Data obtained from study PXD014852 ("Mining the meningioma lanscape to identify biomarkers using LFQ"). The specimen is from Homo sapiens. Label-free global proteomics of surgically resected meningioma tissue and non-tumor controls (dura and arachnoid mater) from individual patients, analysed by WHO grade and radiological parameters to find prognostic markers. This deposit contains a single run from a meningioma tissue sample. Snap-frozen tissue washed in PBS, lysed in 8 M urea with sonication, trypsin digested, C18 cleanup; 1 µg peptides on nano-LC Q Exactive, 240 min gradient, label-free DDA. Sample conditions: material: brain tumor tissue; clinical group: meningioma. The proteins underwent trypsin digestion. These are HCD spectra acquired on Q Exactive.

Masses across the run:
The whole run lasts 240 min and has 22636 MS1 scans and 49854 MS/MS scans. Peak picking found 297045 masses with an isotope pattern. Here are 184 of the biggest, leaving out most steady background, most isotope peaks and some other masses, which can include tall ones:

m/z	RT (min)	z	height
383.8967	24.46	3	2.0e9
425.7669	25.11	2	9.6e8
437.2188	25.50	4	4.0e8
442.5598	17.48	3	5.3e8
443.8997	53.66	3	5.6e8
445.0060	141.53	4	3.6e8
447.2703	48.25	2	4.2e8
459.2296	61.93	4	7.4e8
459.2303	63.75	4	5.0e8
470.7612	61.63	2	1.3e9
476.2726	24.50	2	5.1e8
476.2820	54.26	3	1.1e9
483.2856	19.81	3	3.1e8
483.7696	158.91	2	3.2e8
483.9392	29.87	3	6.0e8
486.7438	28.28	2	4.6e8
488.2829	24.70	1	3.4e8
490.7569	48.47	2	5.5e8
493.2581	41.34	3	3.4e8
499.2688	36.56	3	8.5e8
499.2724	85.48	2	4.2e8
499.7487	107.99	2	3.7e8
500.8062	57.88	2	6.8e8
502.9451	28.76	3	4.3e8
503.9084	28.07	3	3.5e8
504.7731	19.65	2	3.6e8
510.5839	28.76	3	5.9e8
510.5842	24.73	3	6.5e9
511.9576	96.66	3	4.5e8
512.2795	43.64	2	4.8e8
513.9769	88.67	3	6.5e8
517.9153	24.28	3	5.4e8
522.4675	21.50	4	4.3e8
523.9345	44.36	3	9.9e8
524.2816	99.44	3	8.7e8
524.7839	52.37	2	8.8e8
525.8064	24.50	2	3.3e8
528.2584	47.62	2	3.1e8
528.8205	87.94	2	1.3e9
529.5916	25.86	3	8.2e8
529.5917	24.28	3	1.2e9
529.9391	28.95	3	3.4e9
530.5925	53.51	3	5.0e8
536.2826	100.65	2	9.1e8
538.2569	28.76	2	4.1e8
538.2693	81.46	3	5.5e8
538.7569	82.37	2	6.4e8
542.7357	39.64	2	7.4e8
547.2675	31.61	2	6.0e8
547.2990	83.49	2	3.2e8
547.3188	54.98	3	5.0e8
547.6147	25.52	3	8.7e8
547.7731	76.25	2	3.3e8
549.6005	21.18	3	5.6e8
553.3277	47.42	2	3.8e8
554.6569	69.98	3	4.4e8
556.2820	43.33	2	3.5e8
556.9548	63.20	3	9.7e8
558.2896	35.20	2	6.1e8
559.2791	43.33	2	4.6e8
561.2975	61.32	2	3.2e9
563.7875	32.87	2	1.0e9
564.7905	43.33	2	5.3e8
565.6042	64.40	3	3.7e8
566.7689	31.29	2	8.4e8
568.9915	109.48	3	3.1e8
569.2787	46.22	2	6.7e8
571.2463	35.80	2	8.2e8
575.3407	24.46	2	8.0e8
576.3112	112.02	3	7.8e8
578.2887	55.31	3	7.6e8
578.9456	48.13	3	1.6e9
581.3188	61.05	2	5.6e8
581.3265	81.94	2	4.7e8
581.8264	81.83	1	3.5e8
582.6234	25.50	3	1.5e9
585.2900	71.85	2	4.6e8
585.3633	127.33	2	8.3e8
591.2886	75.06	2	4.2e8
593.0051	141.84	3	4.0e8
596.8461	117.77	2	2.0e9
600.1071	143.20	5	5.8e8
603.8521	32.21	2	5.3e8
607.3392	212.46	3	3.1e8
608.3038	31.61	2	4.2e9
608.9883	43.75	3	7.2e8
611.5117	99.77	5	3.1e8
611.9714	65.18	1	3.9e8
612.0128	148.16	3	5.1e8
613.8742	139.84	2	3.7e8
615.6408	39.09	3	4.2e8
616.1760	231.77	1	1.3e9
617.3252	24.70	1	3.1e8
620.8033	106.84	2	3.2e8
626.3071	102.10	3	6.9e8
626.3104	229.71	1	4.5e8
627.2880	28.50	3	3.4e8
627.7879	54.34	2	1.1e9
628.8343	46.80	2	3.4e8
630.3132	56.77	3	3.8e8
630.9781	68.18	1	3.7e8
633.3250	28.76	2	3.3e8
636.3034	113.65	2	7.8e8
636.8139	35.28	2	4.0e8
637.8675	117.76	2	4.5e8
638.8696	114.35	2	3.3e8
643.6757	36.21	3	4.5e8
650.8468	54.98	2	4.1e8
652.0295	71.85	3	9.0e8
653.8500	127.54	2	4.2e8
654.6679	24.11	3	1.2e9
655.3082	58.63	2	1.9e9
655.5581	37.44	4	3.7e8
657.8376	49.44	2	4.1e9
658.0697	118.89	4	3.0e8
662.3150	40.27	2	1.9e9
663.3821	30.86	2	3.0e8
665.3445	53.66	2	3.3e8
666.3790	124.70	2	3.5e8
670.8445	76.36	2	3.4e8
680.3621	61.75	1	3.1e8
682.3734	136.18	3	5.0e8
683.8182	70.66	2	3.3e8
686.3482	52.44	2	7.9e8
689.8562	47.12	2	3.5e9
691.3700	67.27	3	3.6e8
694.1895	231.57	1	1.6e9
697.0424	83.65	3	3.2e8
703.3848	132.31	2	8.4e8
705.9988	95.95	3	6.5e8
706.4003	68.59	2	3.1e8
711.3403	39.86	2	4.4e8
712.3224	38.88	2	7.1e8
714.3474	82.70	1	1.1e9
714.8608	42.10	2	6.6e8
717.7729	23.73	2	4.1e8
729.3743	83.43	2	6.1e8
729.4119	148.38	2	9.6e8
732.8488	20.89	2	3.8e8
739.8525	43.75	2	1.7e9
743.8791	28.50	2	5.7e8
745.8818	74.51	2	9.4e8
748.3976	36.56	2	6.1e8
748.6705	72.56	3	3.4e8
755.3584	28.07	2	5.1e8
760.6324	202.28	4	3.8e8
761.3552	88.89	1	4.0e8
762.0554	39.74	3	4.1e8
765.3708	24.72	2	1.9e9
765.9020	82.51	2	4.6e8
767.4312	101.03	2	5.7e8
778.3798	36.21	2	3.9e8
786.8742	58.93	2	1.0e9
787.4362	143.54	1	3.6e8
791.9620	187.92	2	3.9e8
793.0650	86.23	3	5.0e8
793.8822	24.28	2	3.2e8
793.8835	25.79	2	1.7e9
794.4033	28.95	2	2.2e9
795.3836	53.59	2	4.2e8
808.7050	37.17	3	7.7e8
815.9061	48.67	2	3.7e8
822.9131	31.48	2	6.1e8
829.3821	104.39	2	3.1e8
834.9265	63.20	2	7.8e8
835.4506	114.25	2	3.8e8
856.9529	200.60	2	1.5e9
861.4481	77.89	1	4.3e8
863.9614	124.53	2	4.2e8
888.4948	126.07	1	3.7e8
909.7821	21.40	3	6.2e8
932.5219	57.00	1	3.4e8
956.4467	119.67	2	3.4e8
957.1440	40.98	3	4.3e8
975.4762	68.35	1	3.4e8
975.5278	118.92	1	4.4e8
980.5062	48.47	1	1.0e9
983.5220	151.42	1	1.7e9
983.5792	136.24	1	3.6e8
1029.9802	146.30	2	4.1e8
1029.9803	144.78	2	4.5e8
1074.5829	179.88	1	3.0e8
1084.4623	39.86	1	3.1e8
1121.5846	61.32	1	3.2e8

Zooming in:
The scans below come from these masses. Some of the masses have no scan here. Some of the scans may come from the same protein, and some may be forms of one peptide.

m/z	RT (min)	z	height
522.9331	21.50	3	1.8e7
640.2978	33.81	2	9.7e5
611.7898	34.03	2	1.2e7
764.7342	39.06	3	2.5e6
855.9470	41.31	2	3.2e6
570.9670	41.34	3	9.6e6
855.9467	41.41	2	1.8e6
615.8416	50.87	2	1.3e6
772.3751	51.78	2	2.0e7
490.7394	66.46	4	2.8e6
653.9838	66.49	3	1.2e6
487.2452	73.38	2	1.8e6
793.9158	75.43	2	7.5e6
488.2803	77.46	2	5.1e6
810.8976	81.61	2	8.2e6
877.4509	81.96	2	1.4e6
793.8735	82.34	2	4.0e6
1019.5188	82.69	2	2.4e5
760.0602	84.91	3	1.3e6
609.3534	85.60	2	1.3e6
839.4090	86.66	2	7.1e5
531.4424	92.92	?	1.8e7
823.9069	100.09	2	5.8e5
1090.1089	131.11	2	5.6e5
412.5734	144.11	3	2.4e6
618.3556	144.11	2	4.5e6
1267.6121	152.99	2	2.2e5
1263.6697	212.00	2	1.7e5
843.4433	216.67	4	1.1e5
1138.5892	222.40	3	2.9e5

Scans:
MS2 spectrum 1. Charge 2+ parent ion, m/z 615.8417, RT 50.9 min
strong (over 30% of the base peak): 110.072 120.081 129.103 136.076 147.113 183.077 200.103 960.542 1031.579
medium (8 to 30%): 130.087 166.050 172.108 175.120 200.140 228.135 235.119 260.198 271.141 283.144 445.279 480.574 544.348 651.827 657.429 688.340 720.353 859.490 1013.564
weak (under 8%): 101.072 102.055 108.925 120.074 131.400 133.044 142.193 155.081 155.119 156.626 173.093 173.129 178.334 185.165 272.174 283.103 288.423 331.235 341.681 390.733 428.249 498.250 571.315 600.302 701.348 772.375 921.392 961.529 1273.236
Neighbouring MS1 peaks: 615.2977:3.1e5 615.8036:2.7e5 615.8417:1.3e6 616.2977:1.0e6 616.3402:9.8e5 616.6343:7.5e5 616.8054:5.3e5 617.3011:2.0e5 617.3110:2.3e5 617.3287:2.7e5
Matched peaks: b(2) (200.103), b(2)-NH3 (183.077), y(1) (147.113), y(10) (1031.579), y(1)-H2O (129.103), y(9) (960.542), y(4) (445.279), y(1)-NH3 (130.087), y(8) (859.490), y(6) (657.429), b(3) (271.141), y(5) (544.348), a(2) (172.108), y(2) (260.198), y(10)-H2O (1013.564), internal AT-H2O (155.081), y(11)-H2O++ (571.315), immonium Q (101.072), y(3) (331.235), y(4)-NH3 (428.249), internal AT (173.093)
Ranking: {"AQATSDLVNAIK": "99%"}

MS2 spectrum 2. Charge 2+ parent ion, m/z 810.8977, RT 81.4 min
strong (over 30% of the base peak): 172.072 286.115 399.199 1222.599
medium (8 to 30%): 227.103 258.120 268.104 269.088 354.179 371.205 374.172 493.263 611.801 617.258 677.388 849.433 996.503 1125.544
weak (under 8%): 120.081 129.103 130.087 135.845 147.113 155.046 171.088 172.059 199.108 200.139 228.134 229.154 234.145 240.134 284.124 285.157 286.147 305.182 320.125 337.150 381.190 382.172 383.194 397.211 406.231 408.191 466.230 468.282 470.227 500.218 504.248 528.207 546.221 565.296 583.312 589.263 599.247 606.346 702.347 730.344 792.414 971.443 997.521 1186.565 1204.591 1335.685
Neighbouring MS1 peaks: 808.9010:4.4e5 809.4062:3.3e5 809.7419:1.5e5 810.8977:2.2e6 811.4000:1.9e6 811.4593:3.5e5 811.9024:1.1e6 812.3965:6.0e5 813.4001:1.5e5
Matched peaks: b(3) (286.115), y(12) (1222.599), b(2) (172.072), b(4) (399.199), a(3) (258.120), y(10) (996.503), y(9) (849.433), y(5) (493.263), y(12)++ (611.801), b(3)-NH3 (269.088), internal PE (227.103), y(7) (677.388), y(11) (1125.544), b(3)-H2O (268.104), a(4) (371.205), internal PEFGDA (617.258), internal PEF (374.172), internal PEFGD (546.221), internal PE-CO (199.108), y(6) (606.346), y(4) (406.231), y(2) (234.145), b(4)-NH3 (382.172), y(1) (147.113), y(12)-H2O (1204.591), y(3) (305.182), y(8) (792.414), internal GNL (285.157), b(4)-H2O (381.190), internal NL-CO (200.139), b(2)-NH3 (155.046), y(1)-NH3 (130.087), immonium F (120.081), internal NL (228.134), y(13) (1335.685), y(1)-H2O (129.103), internal FGD (320.125)
Ranking: {"NGNLPEFGDAISTASK": "99%"}

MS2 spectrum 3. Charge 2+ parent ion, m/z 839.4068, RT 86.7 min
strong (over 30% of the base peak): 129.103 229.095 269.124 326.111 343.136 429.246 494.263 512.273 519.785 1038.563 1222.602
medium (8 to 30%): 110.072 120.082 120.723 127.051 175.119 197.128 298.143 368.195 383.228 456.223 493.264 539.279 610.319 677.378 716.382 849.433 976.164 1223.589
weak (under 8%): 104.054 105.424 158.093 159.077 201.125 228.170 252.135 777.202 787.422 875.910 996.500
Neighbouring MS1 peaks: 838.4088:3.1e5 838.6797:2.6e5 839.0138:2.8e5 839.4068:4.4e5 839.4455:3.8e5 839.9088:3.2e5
Matched peaks: b(2) (229.095), b(3)-NH3 (326.111), y(12) (1222.602), b(3) (343.136), y(1)-H2O (129.103), b(4) (456.223), y(5) (493.264), y(9) (849.433), immonium F (120.082), y(7) (677.378), y(10) (996.500)
Ranking: {"(+57.02)-NGNLPEFGDAISTASK": "35%", "other": "65%"}

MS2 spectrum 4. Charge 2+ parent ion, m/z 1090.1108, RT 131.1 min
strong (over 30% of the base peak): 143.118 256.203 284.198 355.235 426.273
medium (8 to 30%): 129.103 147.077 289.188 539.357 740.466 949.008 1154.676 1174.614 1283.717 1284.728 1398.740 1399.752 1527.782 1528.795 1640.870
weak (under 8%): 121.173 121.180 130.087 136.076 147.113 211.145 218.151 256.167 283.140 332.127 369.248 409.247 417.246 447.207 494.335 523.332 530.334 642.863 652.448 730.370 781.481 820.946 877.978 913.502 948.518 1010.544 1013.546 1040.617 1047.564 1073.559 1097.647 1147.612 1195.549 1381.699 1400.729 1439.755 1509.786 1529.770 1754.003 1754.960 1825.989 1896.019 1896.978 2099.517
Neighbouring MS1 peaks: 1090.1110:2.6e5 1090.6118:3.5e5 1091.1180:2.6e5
Matched peaks: b(4) (426.273), a(2) (256.203), b(3) (355.235), a(1) (143.118), b(2) (284.198), b(5) (539.357), y(15) isotope (1528.795), y(12) (1154.676), y(15) (1527.782), y(16) (1640.870), y(13) isotope (1284.728), y(7) (740.466), y(13) (1283.717), y(1)-H2O (129.103), y(3) (289.188), y(14) isotope (1399.752), y(14) (1398.740), internal LAA (256.167), y(2) (218.151), b(14) (1439.755), b(6) (652.448), y(19)++ (948.518), y(19) (1896.019), b(7) (781.481), y(4) (417.246), y(1) (147.113), y(1)-NH3 (130.087), y(10) (1040.617), y(16)++ (820.946), y(11) (1097.647), y(15)-H2O (1509.786), y(14)-NH3 (1381.699), internal PL (211.145), internal LAAL (369.248), y(5) (530.334)
Ranking: {"(+57.02)-LLAALLEDEGGSGRPLLQAAK": "75%", "other": "25%"}

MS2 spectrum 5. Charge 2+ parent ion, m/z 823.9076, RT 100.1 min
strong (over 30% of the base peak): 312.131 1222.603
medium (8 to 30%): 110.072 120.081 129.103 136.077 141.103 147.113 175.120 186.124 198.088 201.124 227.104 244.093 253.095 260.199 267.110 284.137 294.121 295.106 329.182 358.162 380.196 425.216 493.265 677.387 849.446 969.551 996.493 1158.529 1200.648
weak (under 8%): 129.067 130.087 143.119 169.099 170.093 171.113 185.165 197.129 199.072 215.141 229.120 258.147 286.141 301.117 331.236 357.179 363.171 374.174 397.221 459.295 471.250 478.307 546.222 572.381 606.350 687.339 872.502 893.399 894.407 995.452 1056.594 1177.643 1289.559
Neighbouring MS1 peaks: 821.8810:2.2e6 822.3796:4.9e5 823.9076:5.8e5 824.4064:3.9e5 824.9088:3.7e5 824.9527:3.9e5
Against scan 2, the neutral mass is about 26.02 Da heavier. The peaks in common include scan 2's y(1), y(5), y(6), y(7), y(9), y(10) and y(12). Shifted by that mass: scan 2's b(2) to 198.088, b(3) to 312.131, b(4) to 425.216.
Matched peaks: b(3) (312.131), y(12) (1222.603), a(3) (284.137), y(1)-H2O (129.103), immonium F (120.081), b(4) (425.216), b(2) (198.088), b(3)-NH3 (295.106), y(1) (147.113), internal GDA (244.093), y(5) (493.265), y(10) (996.493), y(9) (849.446), internal IS (201.124), internal PE (227.104), y(7) (677.387), b(3)-H2O (294.121), a(4) (397.221), internal GDAI (357.179), a(2) (170.093), y(6) (606.350), internal PEF (374.174), y(1)-NH3 (130.087), internal PEFGD (546.222)
Ranking: {"(+26.02)-NGNLPEFGDAISTASK": "90%"}

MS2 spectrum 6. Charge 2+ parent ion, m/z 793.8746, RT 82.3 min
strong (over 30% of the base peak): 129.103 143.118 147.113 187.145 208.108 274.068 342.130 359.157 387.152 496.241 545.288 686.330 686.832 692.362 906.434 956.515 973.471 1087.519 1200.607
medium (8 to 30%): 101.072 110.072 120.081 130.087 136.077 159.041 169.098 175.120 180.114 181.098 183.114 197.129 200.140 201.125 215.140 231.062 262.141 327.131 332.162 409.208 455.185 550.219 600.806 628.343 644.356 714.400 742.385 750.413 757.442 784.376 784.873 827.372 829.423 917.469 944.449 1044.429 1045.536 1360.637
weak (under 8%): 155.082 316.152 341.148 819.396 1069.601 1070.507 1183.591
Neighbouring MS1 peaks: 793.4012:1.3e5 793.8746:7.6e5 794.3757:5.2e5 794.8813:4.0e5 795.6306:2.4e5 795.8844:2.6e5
Matched peaks: y(6) (692.362), b(3) (387.152), b(2) (274.068), a(3) (359.157), y(4) (496.241), y(10) (1087.519), y(1)-H2O (129.103), y(11) (1200.607), y(9) (973.471), y(1) (147.113), y(2) (262.141), precursor-H2O++ (784.873), immonium H (110.072), b(1) (159.041), immonium F (120.081), y(7) (829.423), internal PV (197.129), y(11)++ (600.806), y(1)-NH3 (130.087), y(3) (409.208)
Ranking: {"(+43.01)-DDILNGSHPVSFDK": "90%"}

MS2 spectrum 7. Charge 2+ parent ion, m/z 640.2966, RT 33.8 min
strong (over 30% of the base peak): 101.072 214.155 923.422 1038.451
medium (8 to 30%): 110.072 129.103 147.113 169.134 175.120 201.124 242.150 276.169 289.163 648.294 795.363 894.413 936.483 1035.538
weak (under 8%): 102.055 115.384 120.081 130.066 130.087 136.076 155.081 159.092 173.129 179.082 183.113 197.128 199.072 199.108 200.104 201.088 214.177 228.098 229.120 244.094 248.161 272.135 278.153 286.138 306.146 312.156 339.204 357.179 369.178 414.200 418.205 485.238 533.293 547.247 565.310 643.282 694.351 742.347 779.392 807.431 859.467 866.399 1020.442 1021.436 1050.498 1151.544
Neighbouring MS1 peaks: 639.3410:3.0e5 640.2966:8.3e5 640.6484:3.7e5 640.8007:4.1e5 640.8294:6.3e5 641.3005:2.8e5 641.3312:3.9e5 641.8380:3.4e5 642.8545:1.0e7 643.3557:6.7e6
Matched peaks: a(2) (214.155), y(9) (1038.451), a(1) (101.072), y(8) (923.422), y(6) (795.363), b(2) (242.150), y(5) (648.294), internal LD-CO (201.124), y(1) (175.120), y(2) (289.163), y(7) (866.399), y(3) (418.205), immonium F (120.081), b(4) (414.200), y(9)-NH3 (1021.436), internal LD (229.120), y(4) (547.247), y(9)-H2O (1020.442), immonium E (102.055), internal EN (244.094), b(3) (357.179), internal LDG (286.138), y(2)-NH3 (272.135), y(10) (1151.544), b(5) (485.238)
Ranking: {"(+57.02)-ALDGAFTEENR": "75%", "other": "25%"}

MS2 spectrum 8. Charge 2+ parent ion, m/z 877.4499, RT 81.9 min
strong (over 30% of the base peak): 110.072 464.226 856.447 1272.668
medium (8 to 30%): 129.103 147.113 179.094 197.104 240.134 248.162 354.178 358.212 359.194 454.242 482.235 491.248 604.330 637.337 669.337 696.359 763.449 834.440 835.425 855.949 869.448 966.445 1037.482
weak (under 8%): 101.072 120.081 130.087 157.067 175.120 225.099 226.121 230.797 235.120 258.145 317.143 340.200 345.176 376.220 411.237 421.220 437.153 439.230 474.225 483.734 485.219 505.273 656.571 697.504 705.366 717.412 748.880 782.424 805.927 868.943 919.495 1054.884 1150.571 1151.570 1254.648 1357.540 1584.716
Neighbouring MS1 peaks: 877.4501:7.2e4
Matched peaks: immonium H (110.072), y(11) (1272.668), b(4)-H2O (464.226), y(4) (491.248), y(1) (147.113), internal SH-CO (197.104), y(2) (248.162), y(3)-NH3 (359.194), a(4) (454.242), y(1)-H2O (129.103), y(5) (604.330), y(3)-H2O (358.212), b(9) (1037.482), precursor-NH3++ isotope (869.448), internal PQQMAL (669.337), internal PQQ (354.178), b(2)-H2O (240.134), b(4) (482.235), b(8) (966.445), y(12)-H2O++ (696.359), precursor-NH3++ (868.943), y(11)-H2O (1254.648), y(1)-NH3 (130.087), internal SH (225.099), y(3) (376.220), y(6) (717.412), y(12)++ (705.366), y(13)++ (748.880), b(2) (258.145), y(8) (919.495), internal PQQM (485.219), b(8)++ (483.734), internal PQ (226.121), b(3) (345.176), immonium Q (101.072), internal HP (235.120), b(10) (1150.571), y(4)-NH3 (474.225)
Ranking: {"(+43.01)-TLSHPQQMALLDQTK": "75%", "other": "25%"}

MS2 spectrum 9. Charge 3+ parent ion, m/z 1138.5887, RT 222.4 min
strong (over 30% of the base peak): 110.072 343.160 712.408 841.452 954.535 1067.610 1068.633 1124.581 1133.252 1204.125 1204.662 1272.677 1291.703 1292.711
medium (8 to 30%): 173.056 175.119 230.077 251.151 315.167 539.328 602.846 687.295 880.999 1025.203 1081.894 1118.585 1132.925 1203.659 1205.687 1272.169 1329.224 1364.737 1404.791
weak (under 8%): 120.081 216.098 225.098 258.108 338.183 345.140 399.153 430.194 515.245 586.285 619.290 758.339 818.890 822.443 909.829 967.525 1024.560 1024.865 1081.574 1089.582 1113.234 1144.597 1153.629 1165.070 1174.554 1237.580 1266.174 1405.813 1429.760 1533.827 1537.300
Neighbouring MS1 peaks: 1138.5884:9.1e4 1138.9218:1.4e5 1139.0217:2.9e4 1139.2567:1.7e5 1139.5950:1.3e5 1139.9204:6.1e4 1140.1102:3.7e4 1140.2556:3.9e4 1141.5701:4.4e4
Matched peaks: y(9) (954.535), y(7) (712.408), y(8) (841.452), y(11) (1204.662), y(10) (1067.610), immonium H (110.072), precursor-NH3+++ isotope (1133.252), y(12) isotope (1292.711), b(3) (343.160), y(12) (1291.703), b(2) (230.077), a(3) (315.167), b(6) (687.295), y(11)++ (602.846), internal LH (251.151), y(13) (1404.791), y(1) (175.119), b(1) (173.056), precursor-NH3+++ (1132.925), y(22)++ (1203.659), y(16)++ (880.999), y(23)++ (1272.169), internal ISH (338.183), internal SH (225.098), b(7) (758.339), internal QE (258.108), internal SQE (345.140), y(14) (1533.827), b(11) (1237.580), b(15)-NH3++ (818.890), b(11)++ (619.290), y(21)-NH3++ (1144.597), internal SQ (216.098), b(4) (430.194), y(15)-H2O++ (822.443), b(21)-H2O++ (1165.070)
Ranking: {"(+43.01)-EGISQEALHTQMLTAVQEISHLIEPLANAAR": "90%"}

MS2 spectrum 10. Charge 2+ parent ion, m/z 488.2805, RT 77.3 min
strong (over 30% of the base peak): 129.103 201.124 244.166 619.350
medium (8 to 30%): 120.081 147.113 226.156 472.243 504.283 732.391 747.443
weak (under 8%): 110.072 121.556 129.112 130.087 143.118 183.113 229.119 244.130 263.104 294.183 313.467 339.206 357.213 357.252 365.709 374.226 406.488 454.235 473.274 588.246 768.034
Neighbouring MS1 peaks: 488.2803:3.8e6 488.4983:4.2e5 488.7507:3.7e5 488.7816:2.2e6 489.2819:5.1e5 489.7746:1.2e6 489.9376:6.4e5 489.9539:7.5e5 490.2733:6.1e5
Matched peaks: y(1)-H2O (129.103), y(2) (244.166), a(2) (201.124), y(5) (619.350), y(6) (747.443), y(2)-H2O (226.156), y(1) (147.113), immonium F (120.081), internal LKDF (504.283), b(4) (472.243), b(6) (732.391), y(1)-NH3 (130.087), internal DF (263.104), y(6)++ (374.226), internal KD (244.130), b(3) (357.213), b(2) (229.119), y(6)-NH3++ (365.709), b(3)-H2O (339.206), y(3) (357.252), b(4)-H2O (454.235)
Ranking: {"DLKDFLPK": "99%"}

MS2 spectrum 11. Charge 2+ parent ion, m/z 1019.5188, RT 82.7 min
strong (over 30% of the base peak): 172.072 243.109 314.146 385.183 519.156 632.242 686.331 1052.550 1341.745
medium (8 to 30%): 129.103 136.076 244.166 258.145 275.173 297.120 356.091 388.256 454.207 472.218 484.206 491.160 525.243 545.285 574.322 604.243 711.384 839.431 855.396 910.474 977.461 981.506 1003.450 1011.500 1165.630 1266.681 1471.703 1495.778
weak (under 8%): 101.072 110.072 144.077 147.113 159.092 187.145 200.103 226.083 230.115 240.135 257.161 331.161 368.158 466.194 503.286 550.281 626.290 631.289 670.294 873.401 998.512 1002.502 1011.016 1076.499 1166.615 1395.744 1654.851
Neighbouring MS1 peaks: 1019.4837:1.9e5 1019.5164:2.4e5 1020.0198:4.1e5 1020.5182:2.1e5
Matched peaks: b(3) (314.146), b(2) (243.109), b(4) (385.183), y(11) (1052.550), b(1) (172.072), y(10) (981.506), y(2) (244.166), b(6)-H2O (525.243), b(5)-H2O (454.207), y(13) (1266.681), y(12) (1165.630), y(9) (910.474), y(6) (574.322), b(5) (472.218), y(8) (839.431), b(3)-NH3 (297.120), y(1)-H2O (129.103), y(15) (1495.778), y(7) (711.384), b(9)-H2O (855.396), y(1) (147.113), b(9) (873.401), y(5) (503.286), b(7)-H2O (626.290), a(1) (144.077), immonium H (110.072), precursor-NH3++ (1011.016), internal TQ (230.115), b(2)-NH3 (226.083), internal AQ (200.103), internal TQT (331.161), b(4)-NH3 (368.158), immonium Q (101.072)
Ranking: {"(+43.01)-QAAASATQTIAAAQHAASTPK": "90%"}

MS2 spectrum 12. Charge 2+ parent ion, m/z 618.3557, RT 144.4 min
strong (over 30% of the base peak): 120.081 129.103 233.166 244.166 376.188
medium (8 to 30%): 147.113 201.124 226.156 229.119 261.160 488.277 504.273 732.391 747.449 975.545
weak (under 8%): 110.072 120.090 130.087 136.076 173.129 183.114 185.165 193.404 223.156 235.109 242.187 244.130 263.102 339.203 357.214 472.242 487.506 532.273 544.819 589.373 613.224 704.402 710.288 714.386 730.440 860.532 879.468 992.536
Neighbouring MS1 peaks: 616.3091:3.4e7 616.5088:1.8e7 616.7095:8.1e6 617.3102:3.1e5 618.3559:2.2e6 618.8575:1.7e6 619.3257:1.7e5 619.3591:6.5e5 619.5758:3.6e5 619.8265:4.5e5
Against scan 10, the neutral mass is about 260.15 Da heavier. The peaks in common include that scan's y(1), y(2) and y(6). Shifted by that mass: scan 10's b(4) to 732.391 (b(6) here), b(6) to 992.536 (b(8) here).
Matched peaks: immonium F (120.081), y(2) (244.166), a(2) (233.166), b(3) (376.188), y(1)-H2O (129.103), b(6) (732.391), y(8) (975.545), internal LD-CO (201.124), y(1) (147.113), y(2)-H2O (226.156), y(6) (747.449), internal LD (229.119), b(2) (261.160), y(8)++ (488.277), y(1)-NH3 (130.087), internal DF (263.102), internal KD (244.130), y(9)++ (544.819), internal DLK (357.214), y(7) (860.532), b(7) (879.468), b(6)-H2O (714.386), internal DLKD (472.242), b(8) (992.536), internal LK (242.187), a(6) (704.402), internal DF-CO (235.109)
Ranking: {"FLDLKDFLPK": "99%"}

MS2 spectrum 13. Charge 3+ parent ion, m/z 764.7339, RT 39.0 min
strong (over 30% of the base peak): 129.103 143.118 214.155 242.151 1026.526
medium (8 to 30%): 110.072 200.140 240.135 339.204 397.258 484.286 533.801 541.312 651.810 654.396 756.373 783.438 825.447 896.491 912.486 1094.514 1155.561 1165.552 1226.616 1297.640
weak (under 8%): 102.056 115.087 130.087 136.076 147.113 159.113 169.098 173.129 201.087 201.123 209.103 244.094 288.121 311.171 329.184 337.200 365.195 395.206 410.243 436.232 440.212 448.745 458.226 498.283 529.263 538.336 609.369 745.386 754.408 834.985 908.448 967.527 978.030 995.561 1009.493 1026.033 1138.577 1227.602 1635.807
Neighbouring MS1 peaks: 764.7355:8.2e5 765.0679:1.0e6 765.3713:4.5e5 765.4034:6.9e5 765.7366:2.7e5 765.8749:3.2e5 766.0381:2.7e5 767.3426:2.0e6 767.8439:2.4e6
Matched peaks: a(1) (143.118), a(2) (214.155), b(2) (242.151), y(9) (1026.526), y(1)-H2O (129.103), y(5) (541.312), y(6) (654.396), y(7) (783.438), b(9) (896.491), immonium H (110.072), b(11)++ (533.801), y(10) (1155.561), b(8) (825.447), internal AK (200.140), y(8) (912.486), y(11) (1226.616), y(4) (484.286), internal PAA (240.135), y(12) (1297.640), internal PAAV (339.204), y(3) (397.258), b(10)++ (498.283), internal ASE (288.121), b(5) (529.263), internal EN (244.094), internal PAAVA (410.243), y(1) (147.113), y(20)++ (1026.033), b(10) (995.561), immonium E (102.056), b(4)-H2O (440.212), b(9)++ (448.745), b(3)-H2O (311.171), b(4) (458.226), b(7) (754.408), internal PA (169.098), b(3) (329.184), y(9)-NH3 (1009.493), y(1)-NH3 (130.087), internal IGSH (395.206), internal EA (201.087)
Ranking: {"(+57.02)-LASEAKPAAVAAENEEIGSHIK": "70%", "other": "30%"}

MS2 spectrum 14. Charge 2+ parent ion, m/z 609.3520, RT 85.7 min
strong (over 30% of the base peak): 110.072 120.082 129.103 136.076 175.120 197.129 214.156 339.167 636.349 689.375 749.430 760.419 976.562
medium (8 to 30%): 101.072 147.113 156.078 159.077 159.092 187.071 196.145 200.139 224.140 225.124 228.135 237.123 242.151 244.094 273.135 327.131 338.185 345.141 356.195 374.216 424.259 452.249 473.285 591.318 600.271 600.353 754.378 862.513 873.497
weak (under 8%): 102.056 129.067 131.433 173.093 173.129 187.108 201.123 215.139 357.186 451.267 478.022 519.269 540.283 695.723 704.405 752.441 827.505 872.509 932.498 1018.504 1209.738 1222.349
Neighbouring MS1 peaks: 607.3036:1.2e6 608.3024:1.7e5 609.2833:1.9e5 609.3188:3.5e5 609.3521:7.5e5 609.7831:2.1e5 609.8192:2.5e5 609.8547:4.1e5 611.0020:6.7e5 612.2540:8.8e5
Matched peaks: y(6) (749.430), y(5) (636.349), b(3)-NH3 (339.167), y(8) (976.562), y(1) (175.120), immonium Y (136.076), a(2) (214.156), y(4) (473.285), y(7) (862.513), b(2) (242.151), precursor-H2O++ (600.353), b(3)-H2O (338.185), b(2)-H2O (224.140), b(2)-NH3 (225.124), b(4)-NH3 (452.249), a(1) (101.072), y(3) (374.216), b(3) (356.195), internal LN (228.135), internal LN-CO (200.139), b(4)-H2O (451.267), y(3)-NH3 (357.186)
Ranking: {"QLNLLYVQAR": "99%"}

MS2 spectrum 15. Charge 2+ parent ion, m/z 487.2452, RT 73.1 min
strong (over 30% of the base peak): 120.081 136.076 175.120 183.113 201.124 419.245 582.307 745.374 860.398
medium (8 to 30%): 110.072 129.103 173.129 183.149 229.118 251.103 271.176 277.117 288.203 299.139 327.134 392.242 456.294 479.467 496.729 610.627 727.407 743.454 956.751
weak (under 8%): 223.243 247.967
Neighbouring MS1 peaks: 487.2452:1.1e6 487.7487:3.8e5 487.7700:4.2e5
Matched peaks: immonium Y (136.076), y(5) (745.374), y(1) (175.120), y(4) (582.307), a(2) (201.124), y(6) (860.398), y(3) (419.245), y(2) (288.203), b(2) (229.118), y(2)-NH3 (271.176), internal YY (327.134), internal YY-CO (299.139)
Ranking: {"LDYYMLR": "99%"}

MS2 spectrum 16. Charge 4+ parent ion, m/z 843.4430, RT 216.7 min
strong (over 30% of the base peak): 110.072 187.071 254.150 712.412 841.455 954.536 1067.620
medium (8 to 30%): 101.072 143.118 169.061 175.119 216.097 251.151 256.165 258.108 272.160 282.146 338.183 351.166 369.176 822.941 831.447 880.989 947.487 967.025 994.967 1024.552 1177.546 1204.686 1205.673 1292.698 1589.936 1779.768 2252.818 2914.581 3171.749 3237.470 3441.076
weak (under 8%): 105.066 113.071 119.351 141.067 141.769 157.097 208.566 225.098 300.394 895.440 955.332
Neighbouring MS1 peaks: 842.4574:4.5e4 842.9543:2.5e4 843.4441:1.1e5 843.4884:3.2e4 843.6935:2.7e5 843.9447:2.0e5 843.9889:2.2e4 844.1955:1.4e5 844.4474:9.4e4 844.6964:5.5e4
Relative to scan 9, the neutral mass is about 43.00 Da lighter. Shared peaks include scan 9's y(1), y(7), y(8), y(9), y(10), y(11) and y(16)++. Moved by the same mass: that scan's b(2) to 187.071.
Matched peaks: y(7) (712.412), immonium H (110.072), y(8) (841.455), y(9) (954.536), b(2) (187.071), y(10) (1067.620), y(28)+++ (1024.552), b(2)-H2O (169.061), y(1) (175.119), y(18)++ (967.025), y(16)++ (880.989), b(3)-H2O (282.146), y(11) (1204.686), immonium Q (101.072), internal SQ (216.097), internal LH (251.151), a(3) (272.160), y(15)-NH3++ (822.941), internal QE (258.108), y(15)++ (831.447), internal ISH (338.183), b(4)-H2O (369.176), b(11)-NH3 (1177.546), internal SH (225.098)
Ranking: {"EGISQEALHTQMLTAVQEISHLIEPLANAAR": "90%"}

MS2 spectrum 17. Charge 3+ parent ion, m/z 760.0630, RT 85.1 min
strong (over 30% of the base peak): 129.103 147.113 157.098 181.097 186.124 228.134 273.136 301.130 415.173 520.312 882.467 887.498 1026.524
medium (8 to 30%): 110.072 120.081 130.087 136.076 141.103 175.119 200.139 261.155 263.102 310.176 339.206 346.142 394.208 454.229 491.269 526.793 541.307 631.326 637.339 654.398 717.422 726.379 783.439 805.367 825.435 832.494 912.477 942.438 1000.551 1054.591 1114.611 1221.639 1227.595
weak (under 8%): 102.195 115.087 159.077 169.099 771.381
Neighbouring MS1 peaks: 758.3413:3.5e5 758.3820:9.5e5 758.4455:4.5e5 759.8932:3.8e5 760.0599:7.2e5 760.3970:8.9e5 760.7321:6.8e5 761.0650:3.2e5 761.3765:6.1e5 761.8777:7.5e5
Matched peaks: a(1) (129.103), b(1) (157.098), b(2) (228.134), b(9) (882.467), y(9) (1026.524), y(1) (147.113), y(5) (541.307), y(7) (783.439), y(1)-NH3 (130.087), a(2) (200.139), b(10)++ (491.269), y(8) (912.477), immonium H (110.072), b(11)++ (526.793), y(6) (654.398), internal PAAV (339.206)
Ranking: {"(+43.01)-LASEAKPAAVAAENEEIGSHIK": "85%", "other": "15%"}

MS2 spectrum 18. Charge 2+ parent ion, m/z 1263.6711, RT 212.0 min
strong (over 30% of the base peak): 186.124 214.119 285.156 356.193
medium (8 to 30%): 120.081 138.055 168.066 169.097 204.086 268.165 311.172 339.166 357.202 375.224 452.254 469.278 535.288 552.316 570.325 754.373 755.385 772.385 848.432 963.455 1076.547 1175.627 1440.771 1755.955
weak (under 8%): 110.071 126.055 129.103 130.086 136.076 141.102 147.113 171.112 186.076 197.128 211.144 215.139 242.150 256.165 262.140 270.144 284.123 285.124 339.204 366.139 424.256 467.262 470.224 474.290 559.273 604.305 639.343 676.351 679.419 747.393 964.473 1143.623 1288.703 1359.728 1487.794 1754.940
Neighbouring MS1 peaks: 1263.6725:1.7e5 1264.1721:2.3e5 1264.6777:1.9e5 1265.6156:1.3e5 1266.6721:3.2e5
Matched peaks: b(4) (356.193), b(3) (285.156), a(2) (186.124), b(2) (214.119), b(5) (469.278), y(10) (1076.547), y(11) (1175.627), b(6) (570.325), b(8) (772.385), y(9) (963.455), y(8) (848.432), y(17) isotope (1755.955), y(3) (375.224), internal PA (169.097), internal PAV (268.165), b(6)-H2O (552.316), b(8)-H2O (754.373), y(1)-H2O (129.103), y(6) (676.351), internal PA-CO (141.102), y(17) (1754.940), internal AAL (256.165), internal VA (171.112), y(14) (1487.794), y(4) (474.290), y(12) (1288.703), y(13) (1359.728), internal PAVQA (467.262), internal LT (215.139), y(2) (262.140), internal LT-H2O (197.128), internal VAA (242.150), b(7)-H2O (639.343), y(7) (747.393), y(1)-NH3 (130.086), y(1) (147.113), internal DPA (284.123)
Ranking: {"(+57.02)-GVAALTSDPAVQAIVLDTASDVLDK": "75%", "other": "25%"}

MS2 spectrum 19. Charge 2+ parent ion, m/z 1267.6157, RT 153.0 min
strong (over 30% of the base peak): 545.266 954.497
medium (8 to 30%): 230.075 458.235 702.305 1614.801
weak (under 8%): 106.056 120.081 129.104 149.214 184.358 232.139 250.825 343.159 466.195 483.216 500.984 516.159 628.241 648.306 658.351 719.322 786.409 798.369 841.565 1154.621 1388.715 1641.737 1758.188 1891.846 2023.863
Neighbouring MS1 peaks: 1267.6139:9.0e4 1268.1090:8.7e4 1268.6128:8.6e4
Matched peaks: y(9) (954.497), y(5) (545.266), y(4) (458.235), y(15) (1614.801), b(2) (230.075), b(7)-NH3 (702.305), y(13) (1388.715), b(5)-H2O (483.216), y(11) (1154.621), b(6) (648.306), y(6) (658.351), b(3) (343.159), y(7) (786.409), immonium F (120.081), y(2) (232.139)
Ranking: {"DNLSAFASNPEFSSIPAQISPEGR": "99%"}

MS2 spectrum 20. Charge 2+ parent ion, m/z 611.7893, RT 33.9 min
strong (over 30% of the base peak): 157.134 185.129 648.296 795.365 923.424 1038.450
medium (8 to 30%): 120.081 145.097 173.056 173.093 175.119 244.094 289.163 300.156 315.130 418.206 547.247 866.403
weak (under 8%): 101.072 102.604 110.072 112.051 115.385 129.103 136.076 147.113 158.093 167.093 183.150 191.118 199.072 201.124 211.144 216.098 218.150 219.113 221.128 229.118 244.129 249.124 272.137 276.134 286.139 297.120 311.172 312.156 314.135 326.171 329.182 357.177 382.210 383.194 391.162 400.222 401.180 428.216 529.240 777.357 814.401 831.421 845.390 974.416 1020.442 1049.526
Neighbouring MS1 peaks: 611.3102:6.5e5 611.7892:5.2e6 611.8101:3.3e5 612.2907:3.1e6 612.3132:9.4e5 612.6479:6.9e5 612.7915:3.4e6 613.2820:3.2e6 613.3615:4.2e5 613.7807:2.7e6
Matched peaks: a(2) (157.134), y(9) (1038.450), y(6) (795.365), y(8) (923.424), y(5) (648.296), b(2) (185.129), internal EN (244.094), immonium F (120.081), y(2) (289.163), y(7) (866.403), y(4) (547.247), internal DG (173.056), y(1) (175.119), y(3) (418.206), b(3) (300.156), internal LD (229.118), internal FT-CO (221.128), b(4) (357.177), y(9)-H2O (1020.442), internal LDG (286.139), a(5) (400.222), y(2)-NH3 (272.137), internal GAF (276.134), y(6)-H2O (777.357), internal DGAF (391.162), internal AF-CO (191.118), b(5) (428.216), internal LD-CO (201.124), a(4) (329.182), internal FT (249.124), internal EN-CO (216.098), y(3)-NH3 (401.180), y(1)-NH3 (158.093), internal AF (219.113), y(4)-H2O (529.240)
Ranking: {"ALDGAFTEENR": "99%"}

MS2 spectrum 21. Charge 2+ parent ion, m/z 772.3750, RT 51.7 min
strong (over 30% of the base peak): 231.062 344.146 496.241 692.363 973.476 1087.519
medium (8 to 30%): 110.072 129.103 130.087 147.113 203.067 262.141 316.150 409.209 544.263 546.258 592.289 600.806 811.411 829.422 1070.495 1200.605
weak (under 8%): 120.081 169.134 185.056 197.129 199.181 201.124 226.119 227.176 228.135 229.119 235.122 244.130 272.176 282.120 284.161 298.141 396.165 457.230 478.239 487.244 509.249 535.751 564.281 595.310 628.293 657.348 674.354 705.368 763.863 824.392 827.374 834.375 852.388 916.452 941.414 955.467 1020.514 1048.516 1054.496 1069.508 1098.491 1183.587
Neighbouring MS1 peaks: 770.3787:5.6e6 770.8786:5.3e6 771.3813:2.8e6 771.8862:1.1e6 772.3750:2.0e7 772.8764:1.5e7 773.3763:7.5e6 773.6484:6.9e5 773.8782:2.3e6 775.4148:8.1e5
Against scan 6, the neutral mass is about 43.00 Da lighter. Recurring here: scan 6's y(3), y(4), y(6), y(7), y(9), y(10), y(11) and y(11)++. Shifted by that mass: scan 6's b(2) to 231.062, b(3) to 344.146.
Matched peaks: y(6) (692.363), b(3) (344.146), y(10) (1087.519), b(2) (231.062), y(9) (973.476), y(4) (496.241), y(2) (262.141), y(11) (1200.605), y(1) (147.113), a(3) (316.150), y(11)++ (600.806), y(1)-NH3 (130.087), y(1)-H2O (129.103), immonium H (110.072), y(10)++ (544.263), y(7) (829.422), internal PVSFD (546.258), y(10)-NH3 (1070.495), y(3) (409.209), y(11)-NH3++ (592.289), y(7)-H2O (811.411), a(2) (203.067), y(8) (916.452), b(4) (457.230), y(6)-H2O (674.354), internal IL-CO (199.181), y(5) (595.310), b(8) (852.388), internal NGSH (396.165), y(9)-H2O++ (478.239), y(12)++ (657.348), b(8)-H2O (834.375), precursor-NH3++ (763.863), a(8) (824.392), internal PV (197.129), y(10)-H2O (1069.508), y(11)-NH3 (1183.587), internal PVS (284.161), internal PV-CO (169.134), internal LN (228.135), b(10) (1048.516), internal DI-CO (201.124), internal GSH (282.120), y(9)-H2O (955.467), y(9)++ (487.244), y(10)-NH3++ (535.751), immonium F (120.081), y(2)-H2O (244.130), internal IL (227.176), internal DI (229.119), b(6) (628.293), a(10) (1020.514)
Ranking: {"DDILNGSHPVSFDK": "99%"}

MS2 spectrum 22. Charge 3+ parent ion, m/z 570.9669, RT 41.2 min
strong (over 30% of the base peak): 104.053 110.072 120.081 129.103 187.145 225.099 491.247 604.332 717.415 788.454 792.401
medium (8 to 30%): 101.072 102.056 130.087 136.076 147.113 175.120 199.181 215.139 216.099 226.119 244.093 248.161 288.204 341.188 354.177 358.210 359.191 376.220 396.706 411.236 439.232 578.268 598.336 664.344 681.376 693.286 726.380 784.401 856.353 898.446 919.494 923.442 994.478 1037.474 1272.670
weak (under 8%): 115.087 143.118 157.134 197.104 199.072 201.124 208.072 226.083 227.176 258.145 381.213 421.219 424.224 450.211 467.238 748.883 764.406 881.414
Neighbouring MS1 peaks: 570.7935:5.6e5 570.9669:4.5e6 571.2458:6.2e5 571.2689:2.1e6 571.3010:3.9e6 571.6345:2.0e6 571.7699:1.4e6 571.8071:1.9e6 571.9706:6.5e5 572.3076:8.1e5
Matched peaks: a(2) (187.145), y(5) (604.332), y(6) (717.415), y(4) (491.247), b(7) (792.401), y(7) (788.454), immonium H (110.072), immonium M (104.053), y(1)-H2O (129.103), internal SH (225.099), immonium Q (101.072), internal PQ (226.119), y(2) (248.161), internal PQQ (354.177), b(2) (215.139), b(7)++ (396.706), y(1) (147.113), internal DQ (244.093), y(3)-NH3 (359.191), b(9) (994.478), b(6) (664.344), y(3)-H2O (358.210), y(3) (376.220), y(8) (919.494), y(1)-NH3 (130.087), y(11) (1272.670), b(4) (439.232), b(8) (923.442), internal DQ-CO (216.099), internal LL-CO (199.181), a(4) (411.236), internal SH-CO (197.104), internal LS (201.124), a(7) (764.406), y(13)++ (748.883), internal LL (227.176), internal SHPQ (450.211), b(4)-H2O (421.219)
Ranking: {"TLSHPQQMALLDQTK": "99%"}

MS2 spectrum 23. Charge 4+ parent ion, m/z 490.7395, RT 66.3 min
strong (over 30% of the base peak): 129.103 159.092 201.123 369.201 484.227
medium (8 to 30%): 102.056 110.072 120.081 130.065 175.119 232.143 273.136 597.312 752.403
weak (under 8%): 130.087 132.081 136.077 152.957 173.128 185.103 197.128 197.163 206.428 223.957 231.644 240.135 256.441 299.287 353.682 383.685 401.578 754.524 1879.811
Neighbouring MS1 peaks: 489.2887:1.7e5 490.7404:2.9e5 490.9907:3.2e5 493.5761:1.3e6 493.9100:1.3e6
Matched peaks: immonium W (159.092), y(3) (369.201), y(4) (484.227), immonium H (110.072), y(5) (597.312), y(2) (232.143), y(1) (175.119), immonium E (102.056), y(6)-NH3++ (383.685), b(6)++ (353.682), b(2) (240.135), y(3)++ (185.103)
Ranking: {"(-17.03)-QKLHTDDELNWLDHGR": "90%"}

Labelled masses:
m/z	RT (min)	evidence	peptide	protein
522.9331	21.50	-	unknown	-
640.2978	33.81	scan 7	(+57.02)-ALDGAFTEENR (uncertain)	TLN1, if the peptide is right
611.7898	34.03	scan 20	ALDGAFTEENR	TLN1
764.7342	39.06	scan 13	(+57.02)-LASEAKPAAVAAENEEIGSHIK (uncertain)	TLN1, if the peptide is right
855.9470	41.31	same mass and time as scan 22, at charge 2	TLSHPQQMALLDQTK	TLN1
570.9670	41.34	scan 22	TLSHPQQMALLDQTK	TLN1
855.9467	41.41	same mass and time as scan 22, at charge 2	TLSHPQQMALLDQTK	TLN1
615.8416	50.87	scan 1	AQATSDLVNAIK	TLN1
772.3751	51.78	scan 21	DDILNGSHPVSFDK	TLN1
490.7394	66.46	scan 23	(-17.03)-QKLHTDDELNWLDHGR	TLN1
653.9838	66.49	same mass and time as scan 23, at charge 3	(-17.03)-QKLHTDDELNWLDHGR	TLN1
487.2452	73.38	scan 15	LDYYMLR	TLN1 (or a close relative)
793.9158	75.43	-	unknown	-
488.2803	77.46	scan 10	DLKDFLPK	TLN1
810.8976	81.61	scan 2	NGNLPEFGDAISTASK	TLN1
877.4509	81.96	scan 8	(+43.01)-TLSHPQQMALLDQTK (uncertain)	TLN1, if the peptide is right
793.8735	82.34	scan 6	(+43.01)-DDILNGSHPVSFDK	TLN1
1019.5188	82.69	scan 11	(+43.01)-QAAASATQTIAAAQHAASTPK	TLN1
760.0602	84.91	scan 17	(+43.01)-LASEAKPAAVAAENEEIGSHIK	TLN1
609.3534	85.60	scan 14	QLNLLYVQAR	TLN1 (or a close relative)
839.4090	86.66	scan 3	(+57.02)-NGNLPEFGDAISTASK (only a guess)	TLN1, if the peptide is right
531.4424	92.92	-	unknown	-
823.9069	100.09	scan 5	(+26.02)-NGNLPEFGDAISTASK	TLN1
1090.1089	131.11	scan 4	(+57.02)-LLAALLEDEGGSGRPLLQAAK (uncertain)	TLN1, if the peptide is right
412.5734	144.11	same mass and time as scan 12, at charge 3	FLDLKDFLPK	TLN1
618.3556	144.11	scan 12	FLDLKDFLPK	TLN1
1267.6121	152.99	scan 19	DNLSAFASNPEFSSIPAQISPEGR	TLN1
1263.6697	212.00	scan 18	(+57.02)-GVAALTSDPAVQAIVLDTASDVLDK (uncertain)	TLN1, if the peptide is right
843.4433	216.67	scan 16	EGISQEALHTQMLTAVQEISHLIEPLANAAR	TLN1
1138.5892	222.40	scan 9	(+43.01)-EGISQEALHTQMLTAVQEISHLIEPLANAAR	TLN1

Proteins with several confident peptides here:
- Scans 1, 2, 5, 6, 9, 10, 11, 12, 14, 15, 16, 17, 19, 20, 21, 22 and 23: 14 peptides of Talin-1 (TLN1, Q9Y490). These scans cover residues 68-74, 163-178, 211-234, 259-268, 830-841, 923-943, 1416-1431, 1545-1555, 1570-1593, 1691-1721, 1752-1766 and 1896-1917 of its 2541 residues. 2 of the peptides could also come from a close relative. Scans 3, 4, 7, 8, 13 and 18 may belong here too.